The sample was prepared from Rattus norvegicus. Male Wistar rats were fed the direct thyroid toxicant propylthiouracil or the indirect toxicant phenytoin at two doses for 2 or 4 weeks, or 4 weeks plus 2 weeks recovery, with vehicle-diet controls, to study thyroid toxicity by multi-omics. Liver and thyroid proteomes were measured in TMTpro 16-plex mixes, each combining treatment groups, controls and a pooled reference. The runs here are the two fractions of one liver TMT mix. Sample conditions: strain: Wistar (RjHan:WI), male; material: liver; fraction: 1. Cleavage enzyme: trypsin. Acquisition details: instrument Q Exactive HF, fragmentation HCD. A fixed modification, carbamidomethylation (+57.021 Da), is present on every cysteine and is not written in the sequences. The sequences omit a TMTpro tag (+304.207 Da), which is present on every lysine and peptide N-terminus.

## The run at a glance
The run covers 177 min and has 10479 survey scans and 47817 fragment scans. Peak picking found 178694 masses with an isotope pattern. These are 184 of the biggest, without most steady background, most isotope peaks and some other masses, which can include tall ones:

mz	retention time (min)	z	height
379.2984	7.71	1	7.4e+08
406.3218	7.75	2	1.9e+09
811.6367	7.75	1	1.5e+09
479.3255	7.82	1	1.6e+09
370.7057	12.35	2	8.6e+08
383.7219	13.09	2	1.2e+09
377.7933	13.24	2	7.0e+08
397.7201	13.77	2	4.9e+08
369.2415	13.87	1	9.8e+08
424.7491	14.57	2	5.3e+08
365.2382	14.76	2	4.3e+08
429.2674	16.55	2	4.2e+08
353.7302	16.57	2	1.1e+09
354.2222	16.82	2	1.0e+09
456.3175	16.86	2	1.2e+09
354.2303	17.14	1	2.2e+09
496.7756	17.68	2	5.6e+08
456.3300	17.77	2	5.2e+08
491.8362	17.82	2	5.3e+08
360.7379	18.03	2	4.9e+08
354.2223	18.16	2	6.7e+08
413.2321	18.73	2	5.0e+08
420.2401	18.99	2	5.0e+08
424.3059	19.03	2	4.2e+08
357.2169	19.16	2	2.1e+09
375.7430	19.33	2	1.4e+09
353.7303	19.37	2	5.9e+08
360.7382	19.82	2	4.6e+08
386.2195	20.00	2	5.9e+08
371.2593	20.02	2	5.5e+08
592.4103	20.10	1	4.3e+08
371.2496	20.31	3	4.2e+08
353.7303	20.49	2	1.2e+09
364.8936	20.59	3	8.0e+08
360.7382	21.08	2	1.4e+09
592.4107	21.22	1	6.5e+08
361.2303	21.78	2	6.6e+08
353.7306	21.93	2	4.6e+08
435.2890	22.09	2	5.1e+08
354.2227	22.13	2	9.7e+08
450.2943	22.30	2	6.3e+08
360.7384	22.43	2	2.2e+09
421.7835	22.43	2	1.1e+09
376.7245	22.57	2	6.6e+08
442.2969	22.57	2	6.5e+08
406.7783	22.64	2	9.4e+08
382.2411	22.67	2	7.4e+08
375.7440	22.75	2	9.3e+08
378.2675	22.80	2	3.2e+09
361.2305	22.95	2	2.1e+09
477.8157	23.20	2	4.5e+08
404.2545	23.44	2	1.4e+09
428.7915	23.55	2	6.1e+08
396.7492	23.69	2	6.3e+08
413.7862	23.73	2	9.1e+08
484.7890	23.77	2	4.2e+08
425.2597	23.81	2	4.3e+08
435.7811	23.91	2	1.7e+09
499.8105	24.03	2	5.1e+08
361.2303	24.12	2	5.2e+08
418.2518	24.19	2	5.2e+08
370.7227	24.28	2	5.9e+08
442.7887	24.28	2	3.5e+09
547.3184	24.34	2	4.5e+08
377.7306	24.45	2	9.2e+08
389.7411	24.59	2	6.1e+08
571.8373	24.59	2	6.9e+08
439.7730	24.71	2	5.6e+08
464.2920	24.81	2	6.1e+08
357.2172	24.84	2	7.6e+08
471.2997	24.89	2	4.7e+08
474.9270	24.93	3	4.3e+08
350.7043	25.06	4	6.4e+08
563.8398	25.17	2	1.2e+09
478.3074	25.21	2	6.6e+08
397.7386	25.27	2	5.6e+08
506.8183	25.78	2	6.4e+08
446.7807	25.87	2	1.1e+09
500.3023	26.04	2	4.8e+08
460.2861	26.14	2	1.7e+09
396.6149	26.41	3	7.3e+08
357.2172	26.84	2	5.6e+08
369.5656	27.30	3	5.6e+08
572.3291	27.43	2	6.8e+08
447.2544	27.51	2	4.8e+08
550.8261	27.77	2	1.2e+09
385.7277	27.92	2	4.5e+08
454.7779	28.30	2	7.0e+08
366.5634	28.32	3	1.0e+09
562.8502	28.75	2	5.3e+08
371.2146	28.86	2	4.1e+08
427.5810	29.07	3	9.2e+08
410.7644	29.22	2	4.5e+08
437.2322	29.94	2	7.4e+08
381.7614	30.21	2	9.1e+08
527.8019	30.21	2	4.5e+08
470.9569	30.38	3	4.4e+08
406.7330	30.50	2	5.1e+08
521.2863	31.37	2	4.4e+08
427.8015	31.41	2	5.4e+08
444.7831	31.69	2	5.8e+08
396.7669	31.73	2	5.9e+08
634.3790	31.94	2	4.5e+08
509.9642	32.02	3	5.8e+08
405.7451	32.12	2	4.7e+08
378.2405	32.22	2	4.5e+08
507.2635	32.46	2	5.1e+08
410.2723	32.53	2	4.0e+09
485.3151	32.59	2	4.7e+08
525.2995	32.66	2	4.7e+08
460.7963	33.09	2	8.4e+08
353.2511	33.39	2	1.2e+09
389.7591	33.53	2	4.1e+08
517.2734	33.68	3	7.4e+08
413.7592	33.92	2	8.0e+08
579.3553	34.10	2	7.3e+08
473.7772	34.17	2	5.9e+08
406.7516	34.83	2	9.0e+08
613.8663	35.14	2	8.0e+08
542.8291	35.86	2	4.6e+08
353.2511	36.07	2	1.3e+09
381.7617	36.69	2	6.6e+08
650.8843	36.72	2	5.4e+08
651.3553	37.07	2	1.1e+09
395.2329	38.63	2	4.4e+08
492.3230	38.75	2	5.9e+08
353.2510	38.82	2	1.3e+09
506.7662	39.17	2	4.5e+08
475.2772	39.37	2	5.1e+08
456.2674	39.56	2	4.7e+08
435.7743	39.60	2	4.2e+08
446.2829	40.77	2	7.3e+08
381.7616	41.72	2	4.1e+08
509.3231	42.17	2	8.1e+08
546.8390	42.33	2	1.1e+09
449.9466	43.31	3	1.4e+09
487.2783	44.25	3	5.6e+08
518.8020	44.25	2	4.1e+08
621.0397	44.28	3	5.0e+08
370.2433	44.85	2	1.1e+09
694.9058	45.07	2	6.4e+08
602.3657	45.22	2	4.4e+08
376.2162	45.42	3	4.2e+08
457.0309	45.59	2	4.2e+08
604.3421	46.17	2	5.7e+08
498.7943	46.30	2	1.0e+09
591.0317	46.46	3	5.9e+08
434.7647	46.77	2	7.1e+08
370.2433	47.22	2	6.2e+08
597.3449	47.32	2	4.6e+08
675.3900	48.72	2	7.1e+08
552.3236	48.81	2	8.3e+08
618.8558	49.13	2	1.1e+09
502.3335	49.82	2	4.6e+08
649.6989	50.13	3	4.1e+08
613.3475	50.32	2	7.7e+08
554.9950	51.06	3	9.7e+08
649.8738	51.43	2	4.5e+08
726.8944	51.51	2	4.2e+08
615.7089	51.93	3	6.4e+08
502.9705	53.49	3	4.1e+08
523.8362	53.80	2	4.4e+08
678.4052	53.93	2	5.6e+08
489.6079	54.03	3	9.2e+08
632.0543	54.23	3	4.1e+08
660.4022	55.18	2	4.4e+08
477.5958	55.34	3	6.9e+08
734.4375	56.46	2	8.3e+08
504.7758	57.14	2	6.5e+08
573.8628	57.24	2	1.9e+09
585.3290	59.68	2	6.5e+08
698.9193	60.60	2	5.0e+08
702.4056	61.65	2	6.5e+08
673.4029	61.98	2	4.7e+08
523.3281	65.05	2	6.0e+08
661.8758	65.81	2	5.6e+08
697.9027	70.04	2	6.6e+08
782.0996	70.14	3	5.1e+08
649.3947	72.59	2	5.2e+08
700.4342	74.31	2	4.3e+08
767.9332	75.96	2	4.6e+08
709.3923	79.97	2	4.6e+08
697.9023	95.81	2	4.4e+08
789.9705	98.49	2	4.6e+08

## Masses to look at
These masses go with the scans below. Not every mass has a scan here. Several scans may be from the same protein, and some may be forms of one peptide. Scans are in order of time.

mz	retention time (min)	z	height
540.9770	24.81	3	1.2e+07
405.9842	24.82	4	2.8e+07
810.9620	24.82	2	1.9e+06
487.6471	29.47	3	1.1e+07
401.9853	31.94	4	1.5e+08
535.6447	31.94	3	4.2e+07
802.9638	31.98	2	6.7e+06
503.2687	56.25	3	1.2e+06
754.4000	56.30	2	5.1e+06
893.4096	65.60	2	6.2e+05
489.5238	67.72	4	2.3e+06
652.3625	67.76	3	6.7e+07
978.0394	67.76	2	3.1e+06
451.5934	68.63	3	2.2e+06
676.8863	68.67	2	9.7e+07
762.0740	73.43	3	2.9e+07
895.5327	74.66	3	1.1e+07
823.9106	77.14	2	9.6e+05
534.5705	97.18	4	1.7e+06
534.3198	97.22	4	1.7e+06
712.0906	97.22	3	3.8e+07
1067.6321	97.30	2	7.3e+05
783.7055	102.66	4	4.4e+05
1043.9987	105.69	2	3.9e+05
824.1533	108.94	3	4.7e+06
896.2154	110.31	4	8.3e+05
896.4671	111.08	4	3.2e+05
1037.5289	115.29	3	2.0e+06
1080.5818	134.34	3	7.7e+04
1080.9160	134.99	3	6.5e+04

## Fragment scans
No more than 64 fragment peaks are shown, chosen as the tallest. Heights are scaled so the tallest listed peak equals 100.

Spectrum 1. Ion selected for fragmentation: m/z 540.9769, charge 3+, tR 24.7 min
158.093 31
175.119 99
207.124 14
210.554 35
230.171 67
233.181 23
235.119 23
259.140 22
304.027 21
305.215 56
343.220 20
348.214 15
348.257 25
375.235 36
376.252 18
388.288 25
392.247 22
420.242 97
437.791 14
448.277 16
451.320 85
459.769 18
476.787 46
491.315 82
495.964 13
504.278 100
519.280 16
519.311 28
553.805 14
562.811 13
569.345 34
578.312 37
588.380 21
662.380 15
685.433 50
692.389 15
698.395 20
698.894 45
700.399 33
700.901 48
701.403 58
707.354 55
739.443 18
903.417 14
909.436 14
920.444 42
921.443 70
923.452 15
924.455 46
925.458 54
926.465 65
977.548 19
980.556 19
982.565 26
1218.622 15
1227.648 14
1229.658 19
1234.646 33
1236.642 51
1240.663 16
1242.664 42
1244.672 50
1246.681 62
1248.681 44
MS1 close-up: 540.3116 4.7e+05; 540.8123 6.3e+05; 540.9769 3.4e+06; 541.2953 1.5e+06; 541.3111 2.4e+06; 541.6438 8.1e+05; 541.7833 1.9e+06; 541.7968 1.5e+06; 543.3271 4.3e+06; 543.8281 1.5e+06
Interpreted peaks:
  451.32 y1 +K
  588.38 y2 +H
  685.43 y3 +P
  343.22 y3(2+)
  420.24 b1 +D
  519.31 b2 +V
  392.25 a1
  491.32 a2
  305.22 cleaved tag
Candidate peptides: {"DVM(+15.99)NRPHK": 0.95}

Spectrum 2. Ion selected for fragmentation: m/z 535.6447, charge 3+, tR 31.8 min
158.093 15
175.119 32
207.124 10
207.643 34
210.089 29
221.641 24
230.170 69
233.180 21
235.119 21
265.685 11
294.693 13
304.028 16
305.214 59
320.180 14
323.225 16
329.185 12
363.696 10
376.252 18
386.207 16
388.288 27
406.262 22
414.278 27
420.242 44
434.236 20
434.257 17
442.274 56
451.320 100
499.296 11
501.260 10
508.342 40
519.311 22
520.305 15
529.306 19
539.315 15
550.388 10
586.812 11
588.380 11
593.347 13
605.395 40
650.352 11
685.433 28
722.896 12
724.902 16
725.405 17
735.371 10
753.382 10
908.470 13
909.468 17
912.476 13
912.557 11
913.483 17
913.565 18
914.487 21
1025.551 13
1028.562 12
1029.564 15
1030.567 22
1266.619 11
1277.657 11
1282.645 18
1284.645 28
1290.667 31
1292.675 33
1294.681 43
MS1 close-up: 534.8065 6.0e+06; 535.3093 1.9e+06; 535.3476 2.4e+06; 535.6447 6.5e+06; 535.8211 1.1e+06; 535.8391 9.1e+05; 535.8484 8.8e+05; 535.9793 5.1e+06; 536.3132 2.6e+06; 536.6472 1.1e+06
Relative to scan 1, this peptide measures about 16.00 Da lighter. Recurring here: scan 1's b1, b2, y1, y2 and y3.
Interpreted peaks:
  451.32 y1 +K
  588.38 y2 +H
  294.69 y2(2+)
  685.43 y3 +P
  593.35 y7(2+)
  420.24 b1 +D
  519.31 b2 +V
  650.35 b3 +M
  305.21 cleaved tag
Candidate peptides: {"DVMNRPHK": 0.99}

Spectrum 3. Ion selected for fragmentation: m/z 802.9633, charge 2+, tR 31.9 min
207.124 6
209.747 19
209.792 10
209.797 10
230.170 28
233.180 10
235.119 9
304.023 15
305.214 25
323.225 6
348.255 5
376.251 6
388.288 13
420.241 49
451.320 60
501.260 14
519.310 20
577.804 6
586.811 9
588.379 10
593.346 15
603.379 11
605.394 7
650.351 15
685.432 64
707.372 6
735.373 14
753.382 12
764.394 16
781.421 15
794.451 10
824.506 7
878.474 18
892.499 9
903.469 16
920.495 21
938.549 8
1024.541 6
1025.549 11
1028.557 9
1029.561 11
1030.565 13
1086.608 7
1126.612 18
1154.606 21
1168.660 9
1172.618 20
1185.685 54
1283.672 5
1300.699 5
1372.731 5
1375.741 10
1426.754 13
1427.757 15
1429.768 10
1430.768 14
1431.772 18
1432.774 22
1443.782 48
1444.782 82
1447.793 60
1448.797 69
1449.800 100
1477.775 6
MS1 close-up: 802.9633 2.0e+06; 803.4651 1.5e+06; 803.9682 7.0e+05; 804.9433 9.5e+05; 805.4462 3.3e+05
Same neutral mass as scan 2, in a different charge state and at about the same time. Shared peaks include that scan's b1, b2, b3, y1, y2, y3 and y7(2+).
Interpreted peaks:
  451.32 y1 +K
  588.38 y2 +H
  685.43 y3 +P
  1086.61 y6 +MNR
  1185.69 y7 +V
  593.35 y7(2+)
  420.24 b1 +D
  519.31 b2 +V
  650.35 b3 +M
  764.39 b4 +N
  920.50 b5 +R
  1154.61 b7 +PH
  577.80 b7(2+)
  824.51 y4-17
  938.55 y5-17
  1168.66 y7-17
  903.47 b5-17
  892.50 a5
  1126.61 a7
  794.45 parent-17(2+)
  501.26 internal VMNR
  305.21 cleaved tag
Candidate peptides: {"DVMNRPHK": 0.99}

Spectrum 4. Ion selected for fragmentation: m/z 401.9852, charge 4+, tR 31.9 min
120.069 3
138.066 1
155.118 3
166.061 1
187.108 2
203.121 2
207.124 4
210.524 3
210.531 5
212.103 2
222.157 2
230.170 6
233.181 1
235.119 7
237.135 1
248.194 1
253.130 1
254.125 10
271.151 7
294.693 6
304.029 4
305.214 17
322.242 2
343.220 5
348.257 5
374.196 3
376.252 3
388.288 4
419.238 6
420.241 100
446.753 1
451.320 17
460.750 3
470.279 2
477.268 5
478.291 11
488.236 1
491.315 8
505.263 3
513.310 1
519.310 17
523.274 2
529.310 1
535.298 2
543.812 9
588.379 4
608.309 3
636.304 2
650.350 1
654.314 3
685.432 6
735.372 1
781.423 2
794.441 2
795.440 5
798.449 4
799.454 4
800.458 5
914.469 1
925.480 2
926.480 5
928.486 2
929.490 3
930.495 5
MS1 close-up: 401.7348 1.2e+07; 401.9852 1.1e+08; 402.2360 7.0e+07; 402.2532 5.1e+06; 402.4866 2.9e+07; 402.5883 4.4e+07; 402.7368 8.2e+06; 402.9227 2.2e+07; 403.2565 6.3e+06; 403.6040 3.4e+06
Same neutral mass as scan 3, at another charge and at about the same time. Shared peaks include that scan's b1, b2, b3, y1, y2 and y3.
Interpreted peaks:
  451.32 y1 +K
  588.38 y2 +H
  294.69 y2(2+)
  685.43 y3 +P
  343.22 y3(2+)
  478.29 y5(2+) +NR
  543.81 y6(2+) +M
  420.24 b1 +D
  519.31 b2 +V
  650.35 b3 +M
  460.75 b5(2+) +NR
  535.30 y6-17(2+)
  491.32 a2
  207.12 internal PH-28
  235.12 internal PH
  271.15 internal NR
  505.26 internal NRPH
  305.21 cleaved tag
Candidate peptides: {"DVMNRPHK": 0.99}

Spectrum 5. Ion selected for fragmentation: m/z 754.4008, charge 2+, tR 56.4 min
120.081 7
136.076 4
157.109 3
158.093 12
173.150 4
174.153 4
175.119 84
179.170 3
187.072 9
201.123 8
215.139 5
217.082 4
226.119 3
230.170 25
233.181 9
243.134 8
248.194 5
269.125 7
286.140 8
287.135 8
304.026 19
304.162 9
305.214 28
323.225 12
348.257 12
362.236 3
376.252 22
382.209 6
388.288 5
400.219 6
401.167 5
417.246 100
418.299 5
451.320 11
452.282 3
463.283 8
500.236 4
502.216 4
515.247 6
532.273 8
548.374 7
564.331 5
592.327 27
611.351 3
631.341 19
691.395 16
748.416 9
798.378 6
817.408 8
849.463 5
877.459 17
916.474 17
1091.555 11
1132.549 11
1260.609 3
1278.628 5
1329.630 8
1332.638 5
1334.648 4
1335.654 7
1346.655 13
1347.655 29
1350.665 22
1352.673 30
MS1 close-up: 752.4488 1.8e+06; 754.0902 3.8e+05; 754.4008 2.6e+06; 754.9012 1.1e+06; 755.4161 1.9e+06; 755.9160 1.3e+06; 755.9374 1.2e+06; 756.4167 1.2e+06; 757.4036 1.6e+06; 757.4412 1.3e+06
Interpreted peaks:
  175.12 y1 +R
  304.16 y2 +E
  417.25 y3 +L
  532.27 y4 +D
  631.34 y5 +V
  817.41 y7 +GE
  916.47 y8 +V
  1132.55 y10 +SE
  376.25 b1 +A
  463.28 b2 +S
  592.33 b3 +E
  691.40 b4 +V
  748.42 b5 +G
  877.46 b6 +E
  1091.56 b8 +VD
  157.11 y1-18
  158.09 y1-17
  287.14 y2-17
  400.22 y3-17
  515.25 y4-17
  348.26 a1
  564.33 a3
  849.46 a6
  187.07 internal GE
  215.14 internal LE-28
  217.08 internal SE
  243.13 internal LE
  286.14 internal EVG
  401.17 internal GEVD
  305.21 cleaved tag
Candidate peptides: {"ASEVGEVDLER": 0.99}

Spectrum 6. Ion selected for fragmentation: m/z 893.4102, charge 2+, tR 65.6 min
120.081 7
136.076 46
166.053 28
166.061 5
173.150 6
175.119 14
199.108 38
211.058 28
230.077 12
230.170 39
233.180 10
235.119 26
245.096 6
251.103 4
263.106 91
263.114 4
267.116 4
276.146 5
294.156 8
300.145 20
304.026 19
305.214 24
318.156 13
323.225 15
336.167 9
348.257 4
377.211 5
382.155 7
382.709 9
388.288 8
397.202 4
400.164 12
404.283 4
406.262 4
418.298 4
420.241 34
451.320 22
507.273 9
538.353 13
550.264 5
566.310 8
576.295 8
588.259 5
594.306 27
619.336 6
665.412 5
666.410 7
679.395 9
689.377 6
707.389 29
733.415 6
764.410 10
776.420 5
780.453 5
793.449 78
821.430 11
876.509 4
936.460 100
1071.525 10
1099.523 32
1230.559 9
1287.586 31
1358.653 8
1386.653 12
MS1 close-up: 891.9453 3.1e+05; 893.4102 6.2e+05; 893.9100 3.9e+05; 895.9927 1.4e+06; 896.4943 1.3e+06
Interpreted peaks:
  166.05 y1 +M(+15.99)
  263.11 y2 +P
  400.16 y3 +H
  420.24 b1 +D
  507.27 b2 +S
  594.31 b3 +S
  707.39 b4 +L
  764.41 b5 +G
  821.43 b6 +G
  936.46 b7 +D
  1099.52 b8 +Y
  1230.56 b9 +M
  1287.59 b10 +G
  1386.65 b11 +V
  199.11 y2-64
  245.10 y2-18
  336.17 y3-64
  382.16 y3-18
  576.30 b3-18
  689.38 b4-18
  566.31 a3
  679.40 a4
  1071.53 a8
  1358.65 a11
  230.08 internal GGD
  235.12 internal HP
  294.16 internal GVH
  136.08 imm. Y
  305.21 cleaved tag
Candidate peptides: {"DSSLGGDYMGVHPM(+15.99)": 0.99}

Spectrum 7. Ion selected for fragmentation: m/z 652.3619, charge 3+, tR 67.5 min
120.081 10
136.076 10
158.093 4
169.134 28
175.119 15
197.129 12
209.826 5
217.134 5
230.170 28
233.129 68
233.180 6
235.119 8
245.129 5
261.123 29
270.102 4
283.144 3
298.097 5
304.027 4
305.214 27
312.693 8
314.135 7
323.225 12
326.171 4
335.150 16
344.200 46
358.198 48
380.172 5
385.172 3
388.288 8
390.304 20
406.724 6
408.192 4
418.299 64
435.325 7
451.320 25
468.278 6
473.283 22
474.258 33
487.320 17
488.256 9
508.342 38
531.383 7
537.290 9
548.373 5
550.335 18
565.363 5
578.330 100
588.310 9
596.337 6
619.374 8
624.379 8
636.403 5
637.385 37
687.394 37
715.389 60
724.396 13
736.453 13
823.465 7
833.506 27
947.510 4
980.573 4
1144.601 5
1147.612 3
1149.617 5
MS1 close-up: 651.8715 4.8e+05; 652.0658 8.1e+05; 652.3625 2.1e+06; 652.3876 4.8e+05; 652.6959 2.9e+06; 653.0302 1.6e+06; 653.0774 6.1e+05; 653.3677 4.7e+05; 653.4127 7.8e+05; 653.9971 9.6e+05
Interpreted peaks:
  451.32 y1 +K
  508.34 y2 +G
  637.39 y3 +E
  736.45 y4 +V
  833.51 y5 +P
  980.57 y6 +F
  418.30 b1 +L
  578.33 b2 +C
  715.39 b3 +H
  358.20 b3(2+)
  406.72 b4(2+) +P
  488.26 b5(2+) +Y
  619.37 y3-18
  390.30 a1
  550.34 a2
  687.39 a3
  169.13 internal PV-28
  197.13 internal PV
  217.13 internal FP-28
  233.13 internal PY-28
  235.12 internal HP
  245.13 internal FP
  261.12 internal PY
  270.10 internal CH-28
  298.10 internal CH
  326.17 internal PVE
  408.19 internal PYF
  120.08 imm. F
  136.08 imm. Y
  305.21 cleaved tag
Candidate peptides: {"LCHPYFPVEGK": 0.99}

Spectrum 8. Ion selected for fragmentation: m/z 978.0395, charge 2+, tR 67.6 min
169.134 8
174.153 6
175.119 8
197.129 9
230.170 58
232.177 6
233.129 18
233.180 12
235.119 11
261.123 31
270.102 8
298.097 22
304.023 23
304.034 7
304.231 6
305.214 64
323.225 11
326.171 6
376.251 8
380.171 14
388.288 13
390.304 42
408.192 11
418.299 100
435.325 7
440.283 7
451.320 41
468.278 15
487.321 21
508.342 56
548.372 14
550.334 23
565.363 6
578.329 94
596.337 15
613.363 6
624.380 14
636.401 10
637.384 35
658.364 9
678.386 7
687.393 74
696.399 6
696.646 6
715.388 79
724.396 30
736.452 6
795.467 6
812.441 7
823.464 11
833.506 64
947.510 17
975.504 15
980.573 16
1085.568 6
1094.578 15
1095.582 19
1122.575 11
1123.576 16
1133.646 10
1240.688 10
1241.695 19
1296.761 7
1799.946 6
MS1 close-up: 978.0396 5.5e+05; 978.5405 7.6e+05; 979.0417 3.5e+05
The same neutral mass as scan 7, at another charge and at about the same time. Recurring here: that scan's b2, b3, y1, y2, y3, y4, y5 and y6.
Interpreted peaks:
  451.32 y1 +K
  508.34 y2 +G
  637.38 y3 +E
  736.45 y4 +V
  833.51 y5 +P
  980.57 y6 +F
  1240.69 y8 +PY
  418.30 b1 +L
  578.33 b2 +C
  715.39 b3 +H
  812.44 b4 +P
  975.50 b5 +Y
  1122.58 b6 +F
  390.30 a1
  550.33 a2
  687.39 a3
  947.51 a5
  1094.58 a6
  169.13 internal PV-28
  197.13 internal PV
  233.13 internal PY-28
  235.12 internal HP
  261.12 internal PY
  270.10 internal CH-28
  298.10 internal CH
  326.17 internal PVE
  408.19 internal PYF
  305.21 cleaved tag
  1095.58 a6+i
Candidate peptides: {"LCHPYFPVEGK": 0.99}

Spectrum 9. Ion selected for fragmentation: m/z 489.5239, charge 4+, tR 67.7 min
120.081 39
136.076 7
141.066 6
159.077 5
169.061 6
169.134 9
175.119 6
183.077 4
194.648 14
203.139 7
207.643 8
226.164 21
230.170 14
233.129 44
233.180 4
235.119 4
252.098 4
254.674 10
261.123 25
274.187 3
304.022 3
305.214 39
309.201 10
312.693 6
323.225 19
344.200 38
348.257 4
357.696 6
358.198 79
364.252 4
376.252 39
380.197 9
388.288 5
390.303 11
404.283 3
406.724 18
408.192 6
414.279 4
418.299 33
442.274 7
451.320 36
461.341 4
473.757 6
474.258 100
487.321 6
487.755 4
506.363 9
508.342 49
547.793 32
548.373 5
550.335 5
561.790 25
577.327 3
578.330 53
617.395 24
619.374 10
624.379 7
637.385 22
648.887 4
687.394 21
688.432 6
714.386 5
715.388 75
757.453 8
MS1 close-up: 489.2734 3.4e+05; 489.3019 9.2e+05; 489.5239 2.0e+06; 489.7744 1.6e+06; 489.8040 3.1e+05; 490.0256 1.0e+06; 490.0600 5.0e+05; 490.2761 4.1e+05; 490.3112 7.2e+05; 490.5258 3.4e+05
The same neutral mass as scan 8, in a different charge state and at about the same time. Recurring here: scan 8's b1, b2, b3, y1, y2 and y3.
Interpreted peaks:
  451.32 y1 +K
  226.16 y1(2+)
  508.34 y2 +G
  254.67 y2(2+)
  637.39 y3 +E
  418.30 b1 +L
  578.33 b2 +C
  715.39 b3 +H
  358.20 b3(2+)
  406.72 b4(2+) +P
  561.79 b6(2+) +YF
  619.37 y3-18
  390.30 a1
  550.34 a2
  687.39 a3
  233.13 internal PY-28
  235.12 internal HP
  261.12 internal PY
  408.19 internal PYF
  120.08 imm. F
  136.08 imm. Y
  305.21 cleaved tag
Candidate peptides: {"LCHPYFPVEGK": 0.99}

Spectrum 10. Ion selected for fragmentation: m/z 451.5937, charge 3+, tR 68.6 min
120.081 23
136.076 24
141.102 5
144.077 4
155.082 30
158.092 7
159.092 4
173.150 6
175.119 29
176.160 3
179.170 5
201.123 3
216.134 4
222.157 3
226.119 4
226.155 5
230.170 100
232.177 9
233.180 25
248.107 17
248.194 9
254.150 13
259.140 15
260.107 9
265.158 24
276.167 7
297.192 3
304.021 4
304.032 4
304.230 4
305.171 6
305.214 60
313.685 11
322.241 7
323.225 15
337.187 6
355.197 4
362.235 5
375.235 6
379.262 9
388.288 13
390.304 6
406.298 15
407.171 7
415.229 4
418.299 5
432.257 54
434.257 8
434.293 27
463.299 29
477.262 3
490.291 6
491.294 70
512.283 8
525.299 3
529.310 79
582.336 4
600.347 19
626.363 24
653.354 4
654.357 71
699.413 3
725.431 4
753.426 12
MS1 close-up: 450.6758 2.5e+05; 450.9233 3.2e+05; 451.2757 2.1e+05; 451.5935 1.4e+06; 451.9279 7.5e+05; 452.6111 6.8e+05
Interpreted peaks:
  175.12 y1 +R
  276.17 y2 +T
  375.24 y3 +V
  432.26 y4 +G
  529.31 y5 +P
  265.16 y5(2+)
  600.35 y6 +A
  699.41 y7 +V
  491.29 b1 +W
  654.36 b2 +Y
  753.43 b3 +V
  158.09 y1-17
  259.14 y2-17
  415.23 y4-17
  512.28 y5-17
  582.34 y6-18
  463.30 a1
  626.36 a2
  725.43 a3
  155.08 internal PG
  201.12 internal VT
  226.12 internal APG
  254.15 internal PGV
  355.20 internal PGVT
  136.08 imm. Y
  159.09 imm. W
  305.21 cleaved tag
Candidate peptides: {"WYVAPGVTR": 0.99}

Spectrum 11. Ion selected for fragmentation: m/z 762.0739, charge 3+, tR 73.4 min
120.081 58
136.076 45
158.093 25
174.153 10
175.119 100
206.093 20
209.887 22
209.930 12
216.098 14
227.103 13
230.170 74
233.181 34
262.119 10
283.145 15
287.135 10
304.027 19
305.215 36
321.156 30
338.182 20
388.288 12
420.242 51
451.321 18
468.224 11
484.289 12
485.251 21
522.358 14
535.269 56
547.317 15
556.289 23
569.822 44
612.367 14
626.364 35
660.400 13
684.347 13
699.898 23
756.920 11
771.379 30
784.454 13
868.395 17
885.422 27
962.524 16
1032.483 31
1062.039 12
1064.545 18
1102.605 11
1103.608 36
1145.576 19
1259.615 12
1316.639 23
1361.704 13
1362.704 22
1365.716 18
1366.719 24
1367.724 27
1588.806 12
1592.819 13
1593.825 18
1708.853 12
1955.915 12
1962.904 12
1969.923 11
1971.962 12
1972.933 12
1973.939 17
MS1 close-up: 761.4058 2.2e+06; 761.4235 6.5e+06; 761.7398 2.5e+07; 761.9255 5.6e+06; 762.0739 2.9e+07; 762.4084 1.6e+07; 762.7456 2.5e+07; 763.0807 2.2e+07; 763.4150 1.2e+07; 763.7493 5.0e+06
Interpreted peaks:
  175.12 y1 +R
  338.18 y2 +Y
  485.25 y3 +F
  556.29 y4 +A
  684.35 y5 +Q
  771.38 y6 +S
  885.42 y7 +N
  1032.48 y8 +F
  1145.58 y9 +L
  1259.62 y10 +N
  1316.64 y11 +G
  420.24 b1 +D
  535.27 b2 +D
  484.29 b3(2+) +K
  569.82 b5(2+) +GN
  626.36 b6(2+) +L
  699.90 b7(2+) +F
  756.92 b8(2+) +N
  158.09 y1-17
  321.16 y2-17
  468.22 y3-17
  868.40 y7-17
  216.10 internal SQ
  262.12 internal FN
  287.14 internal SQA
  120.08 imm. F
  136.08 imm. Y
  305.22 cleaved tag
Candidate peptides: {"DDKGNLFNSQAFYR at M+1": 0.99}

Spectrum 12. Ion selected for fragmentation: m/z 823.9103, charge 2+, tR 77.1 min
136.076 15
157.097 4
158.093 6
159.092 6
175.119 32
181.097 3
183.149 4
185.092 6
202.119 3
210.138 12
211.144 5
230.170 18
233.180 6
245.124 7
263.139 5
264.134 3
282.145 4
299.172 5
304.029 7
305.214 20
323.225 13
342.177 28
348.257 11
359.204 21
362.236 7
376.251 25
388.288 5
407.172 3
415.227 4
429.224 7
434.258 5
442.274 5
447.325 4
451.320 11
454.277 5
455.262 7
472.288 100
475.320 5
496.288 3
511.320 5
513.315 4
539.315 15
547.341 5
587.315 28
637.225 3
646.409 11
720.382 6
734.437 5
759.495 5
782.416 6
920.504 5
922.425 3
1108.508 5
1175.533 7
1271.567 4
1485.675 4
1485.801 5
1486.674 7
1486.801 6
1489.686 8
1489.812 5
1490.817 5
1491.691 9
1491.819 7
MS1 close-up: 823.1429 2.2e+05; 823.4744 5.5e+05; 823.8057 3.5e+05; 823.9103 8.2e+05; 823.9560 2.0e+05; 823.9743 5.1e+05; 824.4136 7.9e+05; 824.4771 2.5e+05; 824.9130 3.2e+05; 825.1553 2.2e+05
Interpreted peaks:
  175.12 y1 +R
  359.20 y3 +PS
  472.29 y4 +L
  587.32 y5 +D
  922.43 y8 +GYD
  1108.51 y9 +W
  1271.57 y10 +Y
  376.25 b1 +A
  539.32 b2 +Y
  782.42 b4 +WG
  1175.53 b7 +YDD
  158.09 y1-17
  245.12 y2-17
  342.18 y3-17
  454.28 y4-18
  455.26 y4-17
  348.26 a1
  511.32 a2
  157.10 internal PS-28
  183.15 internal LP-28
  185.09 internal PS
  211.14 internal LP
  407.17 internal YWG
  136.08 imm. Y
  159.09 imm. W
  305.21 cleaved tag
Candidate peptides: {"AYWGYDDLPSR": 0.99}

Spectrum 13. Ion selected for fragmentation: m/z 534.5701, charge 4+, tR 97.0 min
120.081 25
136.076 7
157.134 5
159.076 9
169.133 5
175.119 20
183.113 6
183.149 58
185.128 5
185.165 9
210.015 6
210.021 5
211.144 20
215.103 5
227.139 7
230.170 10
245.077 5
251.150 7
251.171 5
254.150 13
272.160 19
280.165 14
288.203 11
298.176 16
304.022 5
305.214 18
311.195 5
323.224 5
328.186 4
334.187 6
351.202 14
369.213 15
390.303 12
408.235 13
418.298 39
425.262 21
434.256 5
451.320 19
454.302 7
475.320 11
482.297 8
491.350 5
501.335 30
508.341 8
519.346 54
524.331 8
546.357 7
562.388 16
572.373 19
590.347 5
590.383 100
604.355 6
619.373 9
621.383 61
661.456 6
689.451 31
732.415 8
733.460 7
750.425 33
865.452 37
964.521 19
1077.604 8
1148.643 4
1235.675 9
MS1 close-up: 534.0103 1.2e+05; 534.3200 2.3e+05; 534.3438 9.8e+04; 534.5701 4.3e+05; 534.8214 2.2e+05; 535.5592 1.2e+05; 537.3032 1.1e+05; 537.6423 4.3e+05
Interpreted peaks:
  175.12 y1 +R
  288.20 y2 +I
  425.26 y3 +H
  524.33 y4 +V
  621.38 y5 +P
  311.20 y5(2+)
  750.43 y6 +E
  865.45 y7 +D
  964.52 y8 +V
  1077.60 y9 +L
  1148.64 y10 +A
  1235.68 y11 +S
  418.30 b1 +L
  519.35 b2 +T
  590.38 b3 +A
  689.45 b4 +V
  408.24 y3-17
  604.36 y5-17
  732.42 y6-18
  501.34 b2-18
  572.37 b3-18
  390.30 a1
  491.35 a2
  562.39 a3
  661.46 a4
  157.13 internal AL-28
  159.08 internal SA
  183.15 internal PL-28
  185.13 internal AL
  211.14 internal PL
  215.10 internal VD
  245.08 internal DE
  251.15 internal HI
  254.15 internal TAV-18
  272.16 internal TAV
  280.17 internal PLS-18
  298.18 internal PLS
  328.19 internal LVD
  334.19 internal PVH
  369.21 internal TAVP
  482.30 internal PLSAL
  305.21 cleaved tag
Candidate peptides: {"LTAVPLSALVDEPVHIR at M+1": 0.99}

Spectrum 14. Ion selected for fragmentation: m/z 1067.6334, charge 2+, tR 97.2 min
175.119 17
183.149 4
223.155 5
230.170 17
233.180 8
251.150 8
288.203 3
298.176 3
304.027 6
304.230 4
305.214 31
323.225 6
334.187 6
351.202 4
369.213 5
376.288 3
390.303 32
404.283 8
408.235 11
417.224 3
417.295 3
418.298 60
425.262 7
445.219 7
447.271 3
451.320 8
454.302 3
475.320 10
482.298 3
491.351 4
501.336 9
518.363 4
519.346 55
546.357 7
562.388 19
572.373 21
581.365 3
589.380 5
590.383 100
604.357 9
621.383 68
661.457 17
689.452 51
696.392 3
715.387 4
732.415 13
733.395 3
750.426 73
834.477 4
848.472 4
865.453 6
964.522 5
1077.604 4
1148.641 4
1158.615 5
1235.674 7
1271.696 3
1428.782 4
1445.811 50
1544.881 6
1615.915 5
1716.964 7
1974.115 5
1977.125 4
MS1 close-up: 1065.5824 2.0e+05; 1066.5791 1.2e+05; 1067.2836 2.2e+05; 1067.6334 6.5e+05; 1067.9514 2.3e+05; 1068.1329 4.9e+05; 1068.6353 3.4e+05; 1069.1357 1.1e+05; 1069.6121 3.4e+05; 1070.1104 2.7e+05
Interpreted peaks:
  175.12 y1 +R
  288.20 y2 +I
  425.26 y3 +H
  621.38 y5 +PV
  750.43 y6 +E
  865.45 y7 +D
  964.52 y8 +V
  1077.60 y9 +L
  1148.64 y10 +A
  1235.67 y11 +S
  1445.81 y13 +PL
  1544.88 y14 +V
  1615.92 y15 +A
  1716.96 y16 +T
  418.30 b1 +L
  519.35 b2 +T
  590.38 b3 +A
  689.45 b4 +V
  408.24 y3-17
  604.36 y5-17
  732.42 y6-18
  733.40 y6-17
  1428.78 y13-17
  501.34 b2-18
  572.37 b3-18
  390.30 a1
  491.35 a2
  562.39 a3
  661.46 a4
  223.16 internal HI-28
  251.15 internal HI
  298.18 internal PLS
  334.19 internal PVH
  369.21 internal TAVP
  447.27 internal PVHI
  482.30 internal PLSAL
  581.37 internal PLSALV
  305.21 cleaved tag
Candidate peptides: {"LTAVPLSALVDEPVHIR": 0.99}

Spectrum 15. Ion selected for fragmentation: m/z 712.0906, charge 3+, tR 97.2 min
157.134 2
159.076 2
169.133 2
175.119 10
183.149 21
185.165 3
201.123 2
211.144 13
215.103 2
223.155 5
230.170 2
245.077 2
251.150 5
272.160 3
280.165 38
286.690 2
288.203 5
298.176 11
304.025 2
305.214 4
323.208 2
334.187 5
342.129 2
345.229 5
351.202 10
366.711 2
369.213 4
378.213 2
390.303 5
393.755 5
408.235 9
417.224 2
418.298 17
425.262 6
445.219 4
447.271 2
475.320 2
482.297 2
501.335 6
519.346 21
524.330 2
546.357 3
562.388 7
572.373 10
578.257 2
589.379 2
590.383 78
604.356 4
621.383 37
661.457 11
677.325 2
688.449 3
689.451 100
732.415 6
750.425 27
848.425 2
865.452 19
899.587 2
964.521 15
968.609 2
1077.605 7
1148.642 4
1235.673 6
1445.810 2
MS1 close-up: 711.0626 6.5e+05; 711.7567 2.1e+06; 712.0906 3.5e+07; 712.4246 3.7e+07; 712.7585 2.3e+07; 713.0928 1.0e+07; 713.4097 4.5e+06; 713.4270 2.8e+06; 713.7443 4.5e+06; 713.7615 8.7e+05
Same neutral mass as scan 14, at another charge and at about the same time. Shared peaks include that scan's y5, y6, y7, y8, y9, y10, y11 and y13.
Interpreted peaks:
  175.12 y1 +R
  288.20 y2 +I
  425.26 y3 +H
  524.33 y4 +V
  621.38 y5 +P
  750.43 y6 +E
  865.45 y7 +D
  964.52 y8 +V
  1077.61 y9 +L
  1148.64 y10 +A
  1235.67 y11 +S
  1445.81 y13 +PL
  418.30 b1 +L
  519.35 b2 +T
  590.38 b3 +A
  689.45 b4 +V
  899.59 b6 +PL
  408.24 y3-17
  604.36 y5-17
  732.42 y6-18
  366.71 y6-18(2+)
  848.43 y7-17
  501.34 b2-18
  572.37 b3-18
  968.61 b7-18
  390.30 a1
  562.39 a3
  661.46 a4
  159.08 internal SA
  183.15 internal PL-28
  201.12 internal LS
  211.14 internal PL
  215.10 internal VD
  223.16 internal HI-28
  245.08 internal DE
  251.15 internal HI
  272.16 internal TAV
  280.17 internal PLS-18
  298.18 internal PLS
  334.19 internal PVH
  342.13 internal DEP
  369.21 internal TAVP
  447.27 internal PVHI
  482.30 internal PLSAL
  305.21 cleaved tag
Candidate peptides: {"LTAVPLSALVDEPVHIR": 0.99}

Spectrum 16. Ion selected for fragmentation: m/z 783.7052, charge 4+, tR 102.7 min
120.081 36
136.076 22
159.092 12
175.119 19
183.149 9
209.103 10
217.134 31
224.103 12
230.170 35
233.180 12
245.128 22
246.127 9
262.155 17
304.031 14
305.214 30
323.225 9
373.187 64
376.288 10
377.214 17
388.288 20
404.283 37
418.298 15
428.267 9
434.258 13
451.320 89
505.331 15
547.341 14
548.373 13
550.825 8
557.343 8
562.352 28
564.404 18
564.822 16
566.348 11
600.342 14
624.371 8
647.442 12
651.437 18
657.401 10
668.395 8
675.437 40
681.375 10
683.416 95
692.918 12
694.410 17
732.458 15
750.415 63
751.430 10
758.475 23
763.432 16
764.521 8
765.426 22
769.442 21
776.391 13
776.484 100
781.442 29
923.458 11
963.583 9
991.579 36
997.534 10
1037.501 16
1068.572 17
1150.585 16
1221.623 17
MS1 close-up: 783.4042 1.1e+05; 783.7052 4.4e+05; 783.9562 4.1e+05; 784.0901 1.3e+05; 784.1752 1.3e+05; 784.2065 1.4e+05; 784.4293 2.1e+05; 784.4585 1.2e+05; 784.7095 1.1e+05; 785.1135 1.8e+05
Interpreted peaks:
  451.32 y1 +K
  566.35 y2 +D
  681.38 y3 +D
  557.34 y4(2+) +K
  657.40 y6(2+) +SL
  692.92 y7(2+) +A
  404.28 b1 +V
  505.33 b2 +T
  562.35 b3 +G
  675.44 b4 +L
  776.48 b5 +T
  758.48 b5-18
  376.29 a1
  647.44 a4
  373.19 internal PFQ
  120.08 imm. F
  305.21 cleaved tag
Candidate peptides: {"VTGLTPFQVVCLQASLKDDK": 0.99}

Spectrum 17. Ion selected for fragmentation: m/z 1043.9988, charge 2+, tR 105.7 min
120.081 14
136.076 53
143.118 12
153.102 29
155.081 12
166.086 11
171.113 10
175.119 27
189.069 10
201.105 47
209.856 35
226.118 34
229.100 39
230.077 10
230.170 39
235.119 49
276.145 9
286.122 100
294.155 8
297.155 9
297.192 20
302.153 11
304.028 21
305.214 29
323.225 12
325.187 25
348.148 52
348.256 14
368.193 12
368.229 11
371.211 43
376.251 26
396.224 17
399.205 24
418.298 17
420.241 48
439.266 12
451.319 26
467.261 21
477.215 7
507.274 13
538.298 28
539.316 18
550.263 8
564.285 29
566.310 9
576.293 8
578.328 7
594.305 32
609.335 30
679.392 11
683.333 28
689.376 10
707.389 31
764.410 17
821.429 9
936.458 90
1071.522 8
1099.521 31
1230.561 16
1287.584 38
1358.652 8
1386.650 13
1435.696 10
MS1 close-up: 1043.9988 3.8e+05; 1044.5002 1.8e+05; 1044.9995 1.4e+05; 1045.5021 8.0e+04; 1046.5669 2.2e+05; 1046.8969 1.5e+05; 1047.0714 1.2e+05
Relative to scan 6, this peptide measures about 301.18 Da heavier. The peaks in common include that scan's b4, b5, b6, b7, b8, b9, b10 and b11. Shifted by that mass: scan 6's y2 to 564.29 (y5 here).
Interpreted peaks:
  166.09 y1 +F
  564.29 y5
  420.24 b1 +D
  507.27 b2 +S
  594.31 b3 +S
  707.39 b4 +L
  764.41 b5 +G
  821.43 b6 +G
  936.46 b7 +D
  1099.52 b8 +Y
  1230.56 b9 +M
  1287.58 b10 +G
  1386.65 b11 +V
  576.29 b3-18
  689.38 b4-18
  566.31 a3
  679.39 a4
  1071.52 a8
  1358.65 a11
  230.08 internal GGD
  286.12 internal PMG
  294.16 internal GVH
  302.15 internal MGL
  399.21 internal PMGL
  120.08 imm. F
  136.08 imm. Y
  305.21 cleaved tag
Candidate peptides: {"DSSLGGDYMGVHPMGLF": 0.99}

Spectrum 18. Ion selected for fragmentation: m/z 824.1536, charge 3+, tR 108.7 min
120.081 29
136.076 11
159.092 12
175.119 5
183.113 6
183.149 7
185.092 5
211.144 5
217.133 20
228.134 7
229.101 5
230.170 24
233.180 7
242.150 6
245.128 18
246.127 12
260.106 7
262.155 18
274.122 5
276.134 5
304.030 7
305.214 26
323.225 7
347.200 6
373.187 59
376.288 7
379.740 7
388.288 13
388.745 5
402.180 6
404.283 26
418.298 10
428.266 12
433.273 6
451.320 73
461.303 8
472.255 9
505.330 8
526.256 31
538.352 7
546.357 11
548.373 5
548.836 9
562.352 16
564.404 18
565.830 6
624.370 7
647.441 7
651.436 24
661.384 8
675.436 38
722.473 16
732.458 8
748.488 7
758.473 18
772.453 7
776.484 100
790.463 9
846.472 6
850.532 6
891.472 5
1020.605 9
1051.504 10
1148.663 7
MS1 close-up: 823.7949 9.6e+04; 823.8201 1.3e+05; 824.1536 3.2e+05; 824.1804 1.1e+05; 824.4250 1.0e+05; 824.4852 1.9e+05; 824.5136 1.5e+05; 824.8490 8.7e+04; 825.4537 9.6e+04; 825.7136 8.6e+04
Interpreted peaks:
  451.32 y1 +K
  564.40 y2 +L
  651.44 y3 +S
  722.47 y4 +A
  850.53 y5 +Q
  404.28 b1 +V
  505.33 b2 +T
  562.35 b3 +G
  675.44 b4 +L
  776.48 b5 +T
  1020.61 b7 +PF
  1148.66 b8 +Q
  758.47 b5-18
  376.29 a1
  647.44 a4
  748.49 a5
  217.13 internal PF-28
  228.13 internal QV
  242.15 internal LQ
  245.13 internal PF
  246.13 internal CL-28
  260.11 internal VC
  274.12 internal CL
  276.13 internal FQ
  373.19 internal PFQ
  402.18 internal CLQ
  472.26 internal PFQV
  120.08 imm. F
  305.21 cleaved tag
Candidate peptides: {"VTGLTPFQVVCLQASLK at M+1": 0.99}

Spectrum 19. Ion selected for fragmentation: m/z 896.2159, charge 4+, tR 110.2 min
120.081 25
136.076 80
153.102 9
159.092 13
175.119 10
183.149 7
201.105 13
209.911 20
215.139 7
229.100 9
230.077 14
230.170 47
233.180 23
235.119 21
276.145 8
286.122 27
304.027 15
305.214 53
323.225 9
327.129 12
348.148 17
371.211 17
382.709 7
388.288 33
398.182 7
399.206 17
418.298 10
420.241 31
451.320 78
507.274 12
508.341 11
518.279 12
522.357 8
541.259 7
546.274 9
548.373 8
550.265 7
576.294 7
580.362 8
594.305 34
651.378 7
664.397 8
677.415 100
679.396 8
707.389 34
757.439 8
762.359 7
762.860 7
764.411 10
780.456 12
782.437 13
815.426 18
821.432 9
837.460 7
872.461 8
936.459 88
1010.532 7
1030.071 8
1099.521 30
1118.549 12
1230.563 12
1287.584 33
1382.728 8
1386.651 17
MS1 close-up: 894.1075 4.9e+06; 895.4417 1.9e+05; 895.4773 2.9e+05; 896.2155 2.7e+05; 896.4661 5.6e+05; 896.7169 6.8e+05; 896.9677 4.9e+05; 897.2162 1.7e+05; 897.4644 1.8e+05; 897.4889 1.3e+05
Against scan 17, the neutral mass is about 1494.85 Da heavier. Recurring here: scan 17's b4, b5, b6, b7, b8, b9, b10 and b11.
Interpreted peaks:
  451.32 y1 +K
  580.36 y2 +E
  677.42 y3 +P
  664.40 y6(2+) +SMK
  757.44 y7(2+) +W
  1030.07 y12(2+)
  420.24 b1 +D
  507.27 b2 +S
  594.31 b3 +S
  707.39 b4 +L
  764.41 b5 +G
  821.43 b6 +G
  936.46 b7 +D
  1099.52 b8 +Y
  1230.56 b9 +M
  1287.58 b10 +G
  1386.65 b11 +V
  762.36 b12(2+) +H
  576.29 b3-18
  679.40 a4
  201.11 internal PM-28
  229.10 internal PM
  230.08 internal GGD
  235.12 internal HP
  286.12 internal PMG
  399.21 internal PMGL
  546.27 internal PMGLF
  651.38 internal SMK
  837.46 internal WSMK
  120.08 imm. F
  136.08 imm. Y
  159.09 imm. W
  305.21 cleaved tag
  762.86 b12(2+)+i
Candidate peptides: {"DSSLGGDYMGVHPMGLFWSMKPEK": 0.99}

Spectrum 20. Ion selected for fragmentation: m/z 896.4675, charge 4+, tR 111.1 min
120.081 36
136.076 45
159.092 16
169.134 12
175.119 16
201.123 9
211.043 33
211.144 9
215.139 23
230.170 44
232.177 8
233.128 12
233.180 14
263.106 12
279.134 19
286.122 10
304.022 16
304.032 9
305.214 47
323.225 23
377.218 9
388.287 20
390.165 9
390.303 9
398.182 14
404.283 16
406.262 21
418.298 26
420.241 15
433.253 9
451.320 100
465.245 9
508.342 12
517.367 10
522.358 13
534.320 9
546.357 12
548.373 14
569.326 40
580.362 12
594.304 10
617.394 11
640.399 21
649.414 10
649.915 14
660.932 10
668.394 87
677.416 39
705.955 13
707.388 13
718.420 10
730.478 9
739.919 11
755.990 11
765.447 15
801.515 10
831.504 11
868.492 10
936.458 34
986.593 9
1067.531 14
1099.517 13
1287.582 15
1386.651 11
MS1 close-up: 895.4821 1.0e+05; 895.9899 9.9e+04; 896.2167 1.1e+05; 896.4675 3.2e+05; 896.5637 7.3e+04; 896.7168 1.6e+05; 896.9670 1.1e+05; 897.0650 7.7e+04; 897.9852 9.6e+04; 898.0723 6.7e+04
Interpreted peaks:
  451.32 y1 +K
  580.36 y2 +E
  677.42 y3 +P
  420.24 b1 +D
  594.30 b3 +SS
  707.39 b4 +L
  936.46 b7 +GGD
  1099.52 b8 +Y
  1287.58 b10 +MG
  1386.65 b11 +V
  546.36 y4-18(2+)
  286.12 internal PMG
  120.08 imm. F
  136.08 imm. Y
  159.09 imm. W
  305.21 cleaved tag
Candidate peptides: {"DSSLGGDYMGVHPMGLFWSMKPEK at M+1": 0.90}

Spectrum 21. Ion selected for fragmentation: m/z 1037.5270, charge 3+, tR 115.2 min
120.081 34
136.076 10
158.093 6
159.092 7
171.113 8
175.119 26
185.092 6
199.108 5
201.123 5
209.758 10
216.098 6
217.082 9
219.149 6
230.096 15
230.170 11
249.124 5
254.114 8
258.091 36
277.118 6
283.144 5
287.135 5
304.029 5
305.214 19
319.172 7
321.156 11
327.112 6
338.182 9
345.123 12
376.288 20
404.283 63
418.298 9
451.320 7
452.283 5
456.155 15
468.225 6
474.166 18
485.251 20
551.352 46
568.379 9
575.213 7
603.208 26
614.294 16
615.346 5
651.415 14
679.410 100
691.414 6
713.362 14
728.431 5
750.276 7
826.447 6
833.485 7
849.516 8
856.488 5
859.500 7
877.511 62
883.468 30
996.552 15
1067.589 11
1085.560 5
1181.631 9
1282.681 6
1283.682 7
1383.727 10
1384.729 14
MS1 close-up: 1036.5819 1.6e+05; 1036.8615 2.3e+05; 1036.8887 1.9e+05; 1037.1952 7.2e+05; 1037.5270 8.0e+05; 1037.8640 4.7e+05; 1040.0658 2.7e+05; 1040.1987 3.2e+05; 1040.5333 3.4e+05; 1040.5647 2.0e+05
Interpreted peaks:
  175.12 y1 +R
  338.18 y2 +Y
  485.25 y3 +F
  614.29 y4 +E
  713.36 y5 +V
  826.45 y6 +L
  883.47 y7 +G
  996.55 y8 +L
  1067.59 y9 +A
  1181.63 y10 +N
  1282.68 y11 +T
  1383.73 y12 +T
  404.28 b1 +V
  551.35 b2 +F
  679.41 b3 +Q
  877.51 b5 +PT
  158.09 y1-17
  321.16 y2-17
  468.23 y3-17
  859.50 b5-18
  376.29 a1
  651.42 a3
  849.52 a5
  171.11 internal LG
  199.11 internal PT
  201.12 internal VT
  216.10 internal TN
  217.08 internal SE
  230.10 internal PC-28
  249.12 internal EF-28
  258.09 internal PC
  277.12 internal EF
  287.14 internal TNA
  327.11 internal PCS-18
  345.12 internal PCS
  474.17 internal PCSE
  603.21 internal PCSEE
  750.28 internal PCSEEF
  120.08 imm. F
  136.08 imm. Y
  305.21 cleaved tag
  1283.68 y11+i
  1384.73 y12+i
Candidate peptides: {"VFQPTPCSEEFVTTNALGLVEFYR at M+2": 0.99}

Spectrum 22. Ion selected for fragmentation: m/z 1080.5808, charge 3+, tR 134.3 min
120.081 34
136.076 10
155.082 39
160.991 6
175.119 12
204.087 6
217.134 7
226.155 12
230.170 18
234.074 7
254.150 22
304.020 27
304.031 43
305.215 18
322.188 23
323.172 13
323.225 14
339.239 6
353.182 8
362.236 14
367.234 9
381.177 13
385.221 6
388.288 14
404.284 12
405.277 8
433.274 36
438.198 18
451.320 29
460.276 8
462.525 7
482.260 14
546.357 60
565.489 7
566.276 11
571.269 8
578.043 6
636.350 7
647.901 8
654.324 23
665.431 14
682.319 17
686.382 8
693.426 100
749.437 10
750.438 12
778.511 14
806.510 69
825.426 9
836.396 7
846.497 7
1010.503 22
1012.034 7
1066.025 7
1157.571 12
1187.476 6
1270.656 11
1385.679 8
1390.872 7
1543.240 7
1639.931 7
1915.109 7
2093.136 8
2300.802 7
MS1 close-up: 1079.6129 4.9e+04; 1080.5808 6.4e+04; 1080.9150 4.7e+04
Interpreted peaks:
  175.12 y1 +R
  322.19 y2 +F
  825.43 y7
  1010.50 y10 +GGA
  1157.57 y11 +F
  1270.66 y12 +L
  1385.68 y13 +D
  362.24 b1 +G
  433.27 b2 +A
  546.36 b3 +L
  693.43 b4 +F
  806.51 b5 +L
  405.28 a2
  665.43 a4
  778.51 a5
  155.08 internal PG
  254.15 internal PGV
  367.23 internal PGVI
  381.18 internal PPGE
  438.20 internal PPGEG
  482.26 internal PGVID
  120.08 imm. F
  305.22 cleaved tag
Candidate peptides: {"GALFLPPGEGPFPGVIDLFGGAGGLFEFR at M+1": 0.90}

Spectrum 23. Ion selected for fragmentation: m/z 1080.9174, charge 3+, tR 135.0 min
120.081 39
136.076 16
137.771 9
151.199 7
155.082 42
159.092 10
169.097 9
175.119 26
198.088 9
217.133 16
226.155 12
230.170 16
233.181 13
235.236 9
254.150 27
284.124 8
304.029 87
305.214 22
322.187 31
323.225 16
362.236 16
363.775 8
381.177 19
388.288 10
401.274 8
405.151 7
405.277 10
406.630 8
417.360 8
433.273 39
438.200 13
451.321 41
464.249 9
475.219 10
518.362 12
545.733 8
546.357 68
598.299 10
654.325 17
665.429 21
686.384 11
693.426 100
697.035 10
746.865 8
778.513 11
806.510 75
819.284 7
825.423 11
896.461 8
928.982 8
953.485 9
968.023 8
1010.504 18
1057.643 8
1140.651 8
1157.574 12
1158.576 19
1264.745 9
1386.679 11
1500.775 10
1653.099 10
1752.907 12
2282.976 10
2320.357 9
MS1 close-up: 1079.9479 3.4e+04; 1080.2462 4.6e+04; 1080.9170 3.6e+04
Interpreted peaks:
  175.12 y1 +R
  322.19 y2 +F
  598.30 y4 +FE
  825.42 y7 +GGL
  896.46 y8 +A
  953.49 y9 +G
  1010.50 y10 +G
  1157.57 y11 +F
  362.24 b1 +G
  433.27 b2 +A
  546.36 b3 +L
  693.43 b4 +F
  806.51 b5 +L
  1057.64 b8 +PPG
  405.28 a2
  518.36 a3
  665.43 a4
  778.51 a5
  155.08 internal PG
  254.15 internal PGV
  284.12 internal PGE
  381.18 internal PPGE
  438.20 internal PPGEG
  120.08 imm. F
  305.21 cleaved tag
  1158.58 y11+i
Candidate peptides: {"GALFLPPGEGPFPGVIDLFGGAGGLFEFR at M+2": 0.99}

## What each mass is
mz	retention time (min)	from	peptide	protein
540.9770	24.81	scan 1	DVM(+15.99)NRPHK	Baat
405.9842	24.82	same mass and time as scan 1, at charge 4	DVM(+15.99)NRPHK	Baat
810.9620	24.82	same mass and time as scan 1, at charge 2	DVM(+15.99)NRPHK	Baat
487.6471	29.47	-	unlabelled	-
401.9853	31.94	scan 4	DVMNRPHK	Baat
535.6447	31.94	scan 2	DVMNRPHK	Baat
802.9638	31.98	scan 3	DVMNRPHK	Baat
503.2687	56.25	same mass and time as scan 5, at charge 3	ASEVGEVDLER	Baat
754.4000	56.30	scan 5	ASEVGEVDLER	Baat
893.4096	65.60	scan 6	DSSLGGDYMGVHPM(+15.99)	Baat
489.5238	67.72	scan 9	LCHPYFPVEGK	Baat
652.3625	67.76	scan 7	LCHPYFPVEGK	Baat
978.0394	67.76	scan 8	LCHPYFPVEGK	Baat
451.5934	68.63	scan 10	WYVAPGVTR	Baat
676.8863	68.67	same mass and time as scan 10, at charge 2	WYVAPGVTR	Baat
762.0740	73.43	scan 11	DDKGNLFNSQAFYR at M+1	Baat
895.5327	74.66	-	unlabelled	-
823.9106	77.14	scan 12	AYWGYDDLPSR	Baat
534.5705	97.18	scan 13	LTAVPLSALVDEPVHIR at M+1	Baat
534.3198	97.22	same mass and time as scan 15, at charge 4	LTAVPLSALVDEPVHIR	Baat
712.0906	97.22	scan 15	LTAVPLSALVDEPVHIR	Baat
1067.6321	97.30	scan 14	LTAVPLSALVDEPVHIR	Baat
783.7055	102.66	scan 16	VTGLTPFQVVCLQASLKDDK	Baat
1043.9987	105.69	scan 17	DSSLGGDYMGVHPMGLF	Baat
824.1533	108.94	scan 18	VTGLTPFQVVCLQASLK at M+1	Baat
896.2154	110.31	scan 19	DSSLGGDYMGVHPMGLFWSMKPEK	Baat
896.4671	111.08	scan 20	DSSLGGDYMGVHPMGLFWSMKPEK at M+1	Baat
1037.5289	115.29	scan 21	VFQPTPCSEEFVTTNALGLVEFYR at M+2	Baat
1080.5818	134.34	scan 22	GALFLPPGEGPFPGVIDLFGGAGGLFEFR at M+1	Baat
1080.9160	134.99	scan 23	GALFLPPGEGPFPGVIDLFGGAGGLFEFR at M+2	Baat

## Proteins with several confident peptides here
- Scans 1, 2, 3, 4, 5, 6, 7, 8, 9, 10, 11, 12, 13, 14, 15, 16, 17, 18, 19, 20, 21, 22 and 23: 14 peptides of Bile acid-CoA:amino acid N-acyltransferase (Baat, Q63276). These scans cover residues 4-86, 95-102, 107-117, 131-139, 149-177, 192-202 and 274-297 of its 420 residues.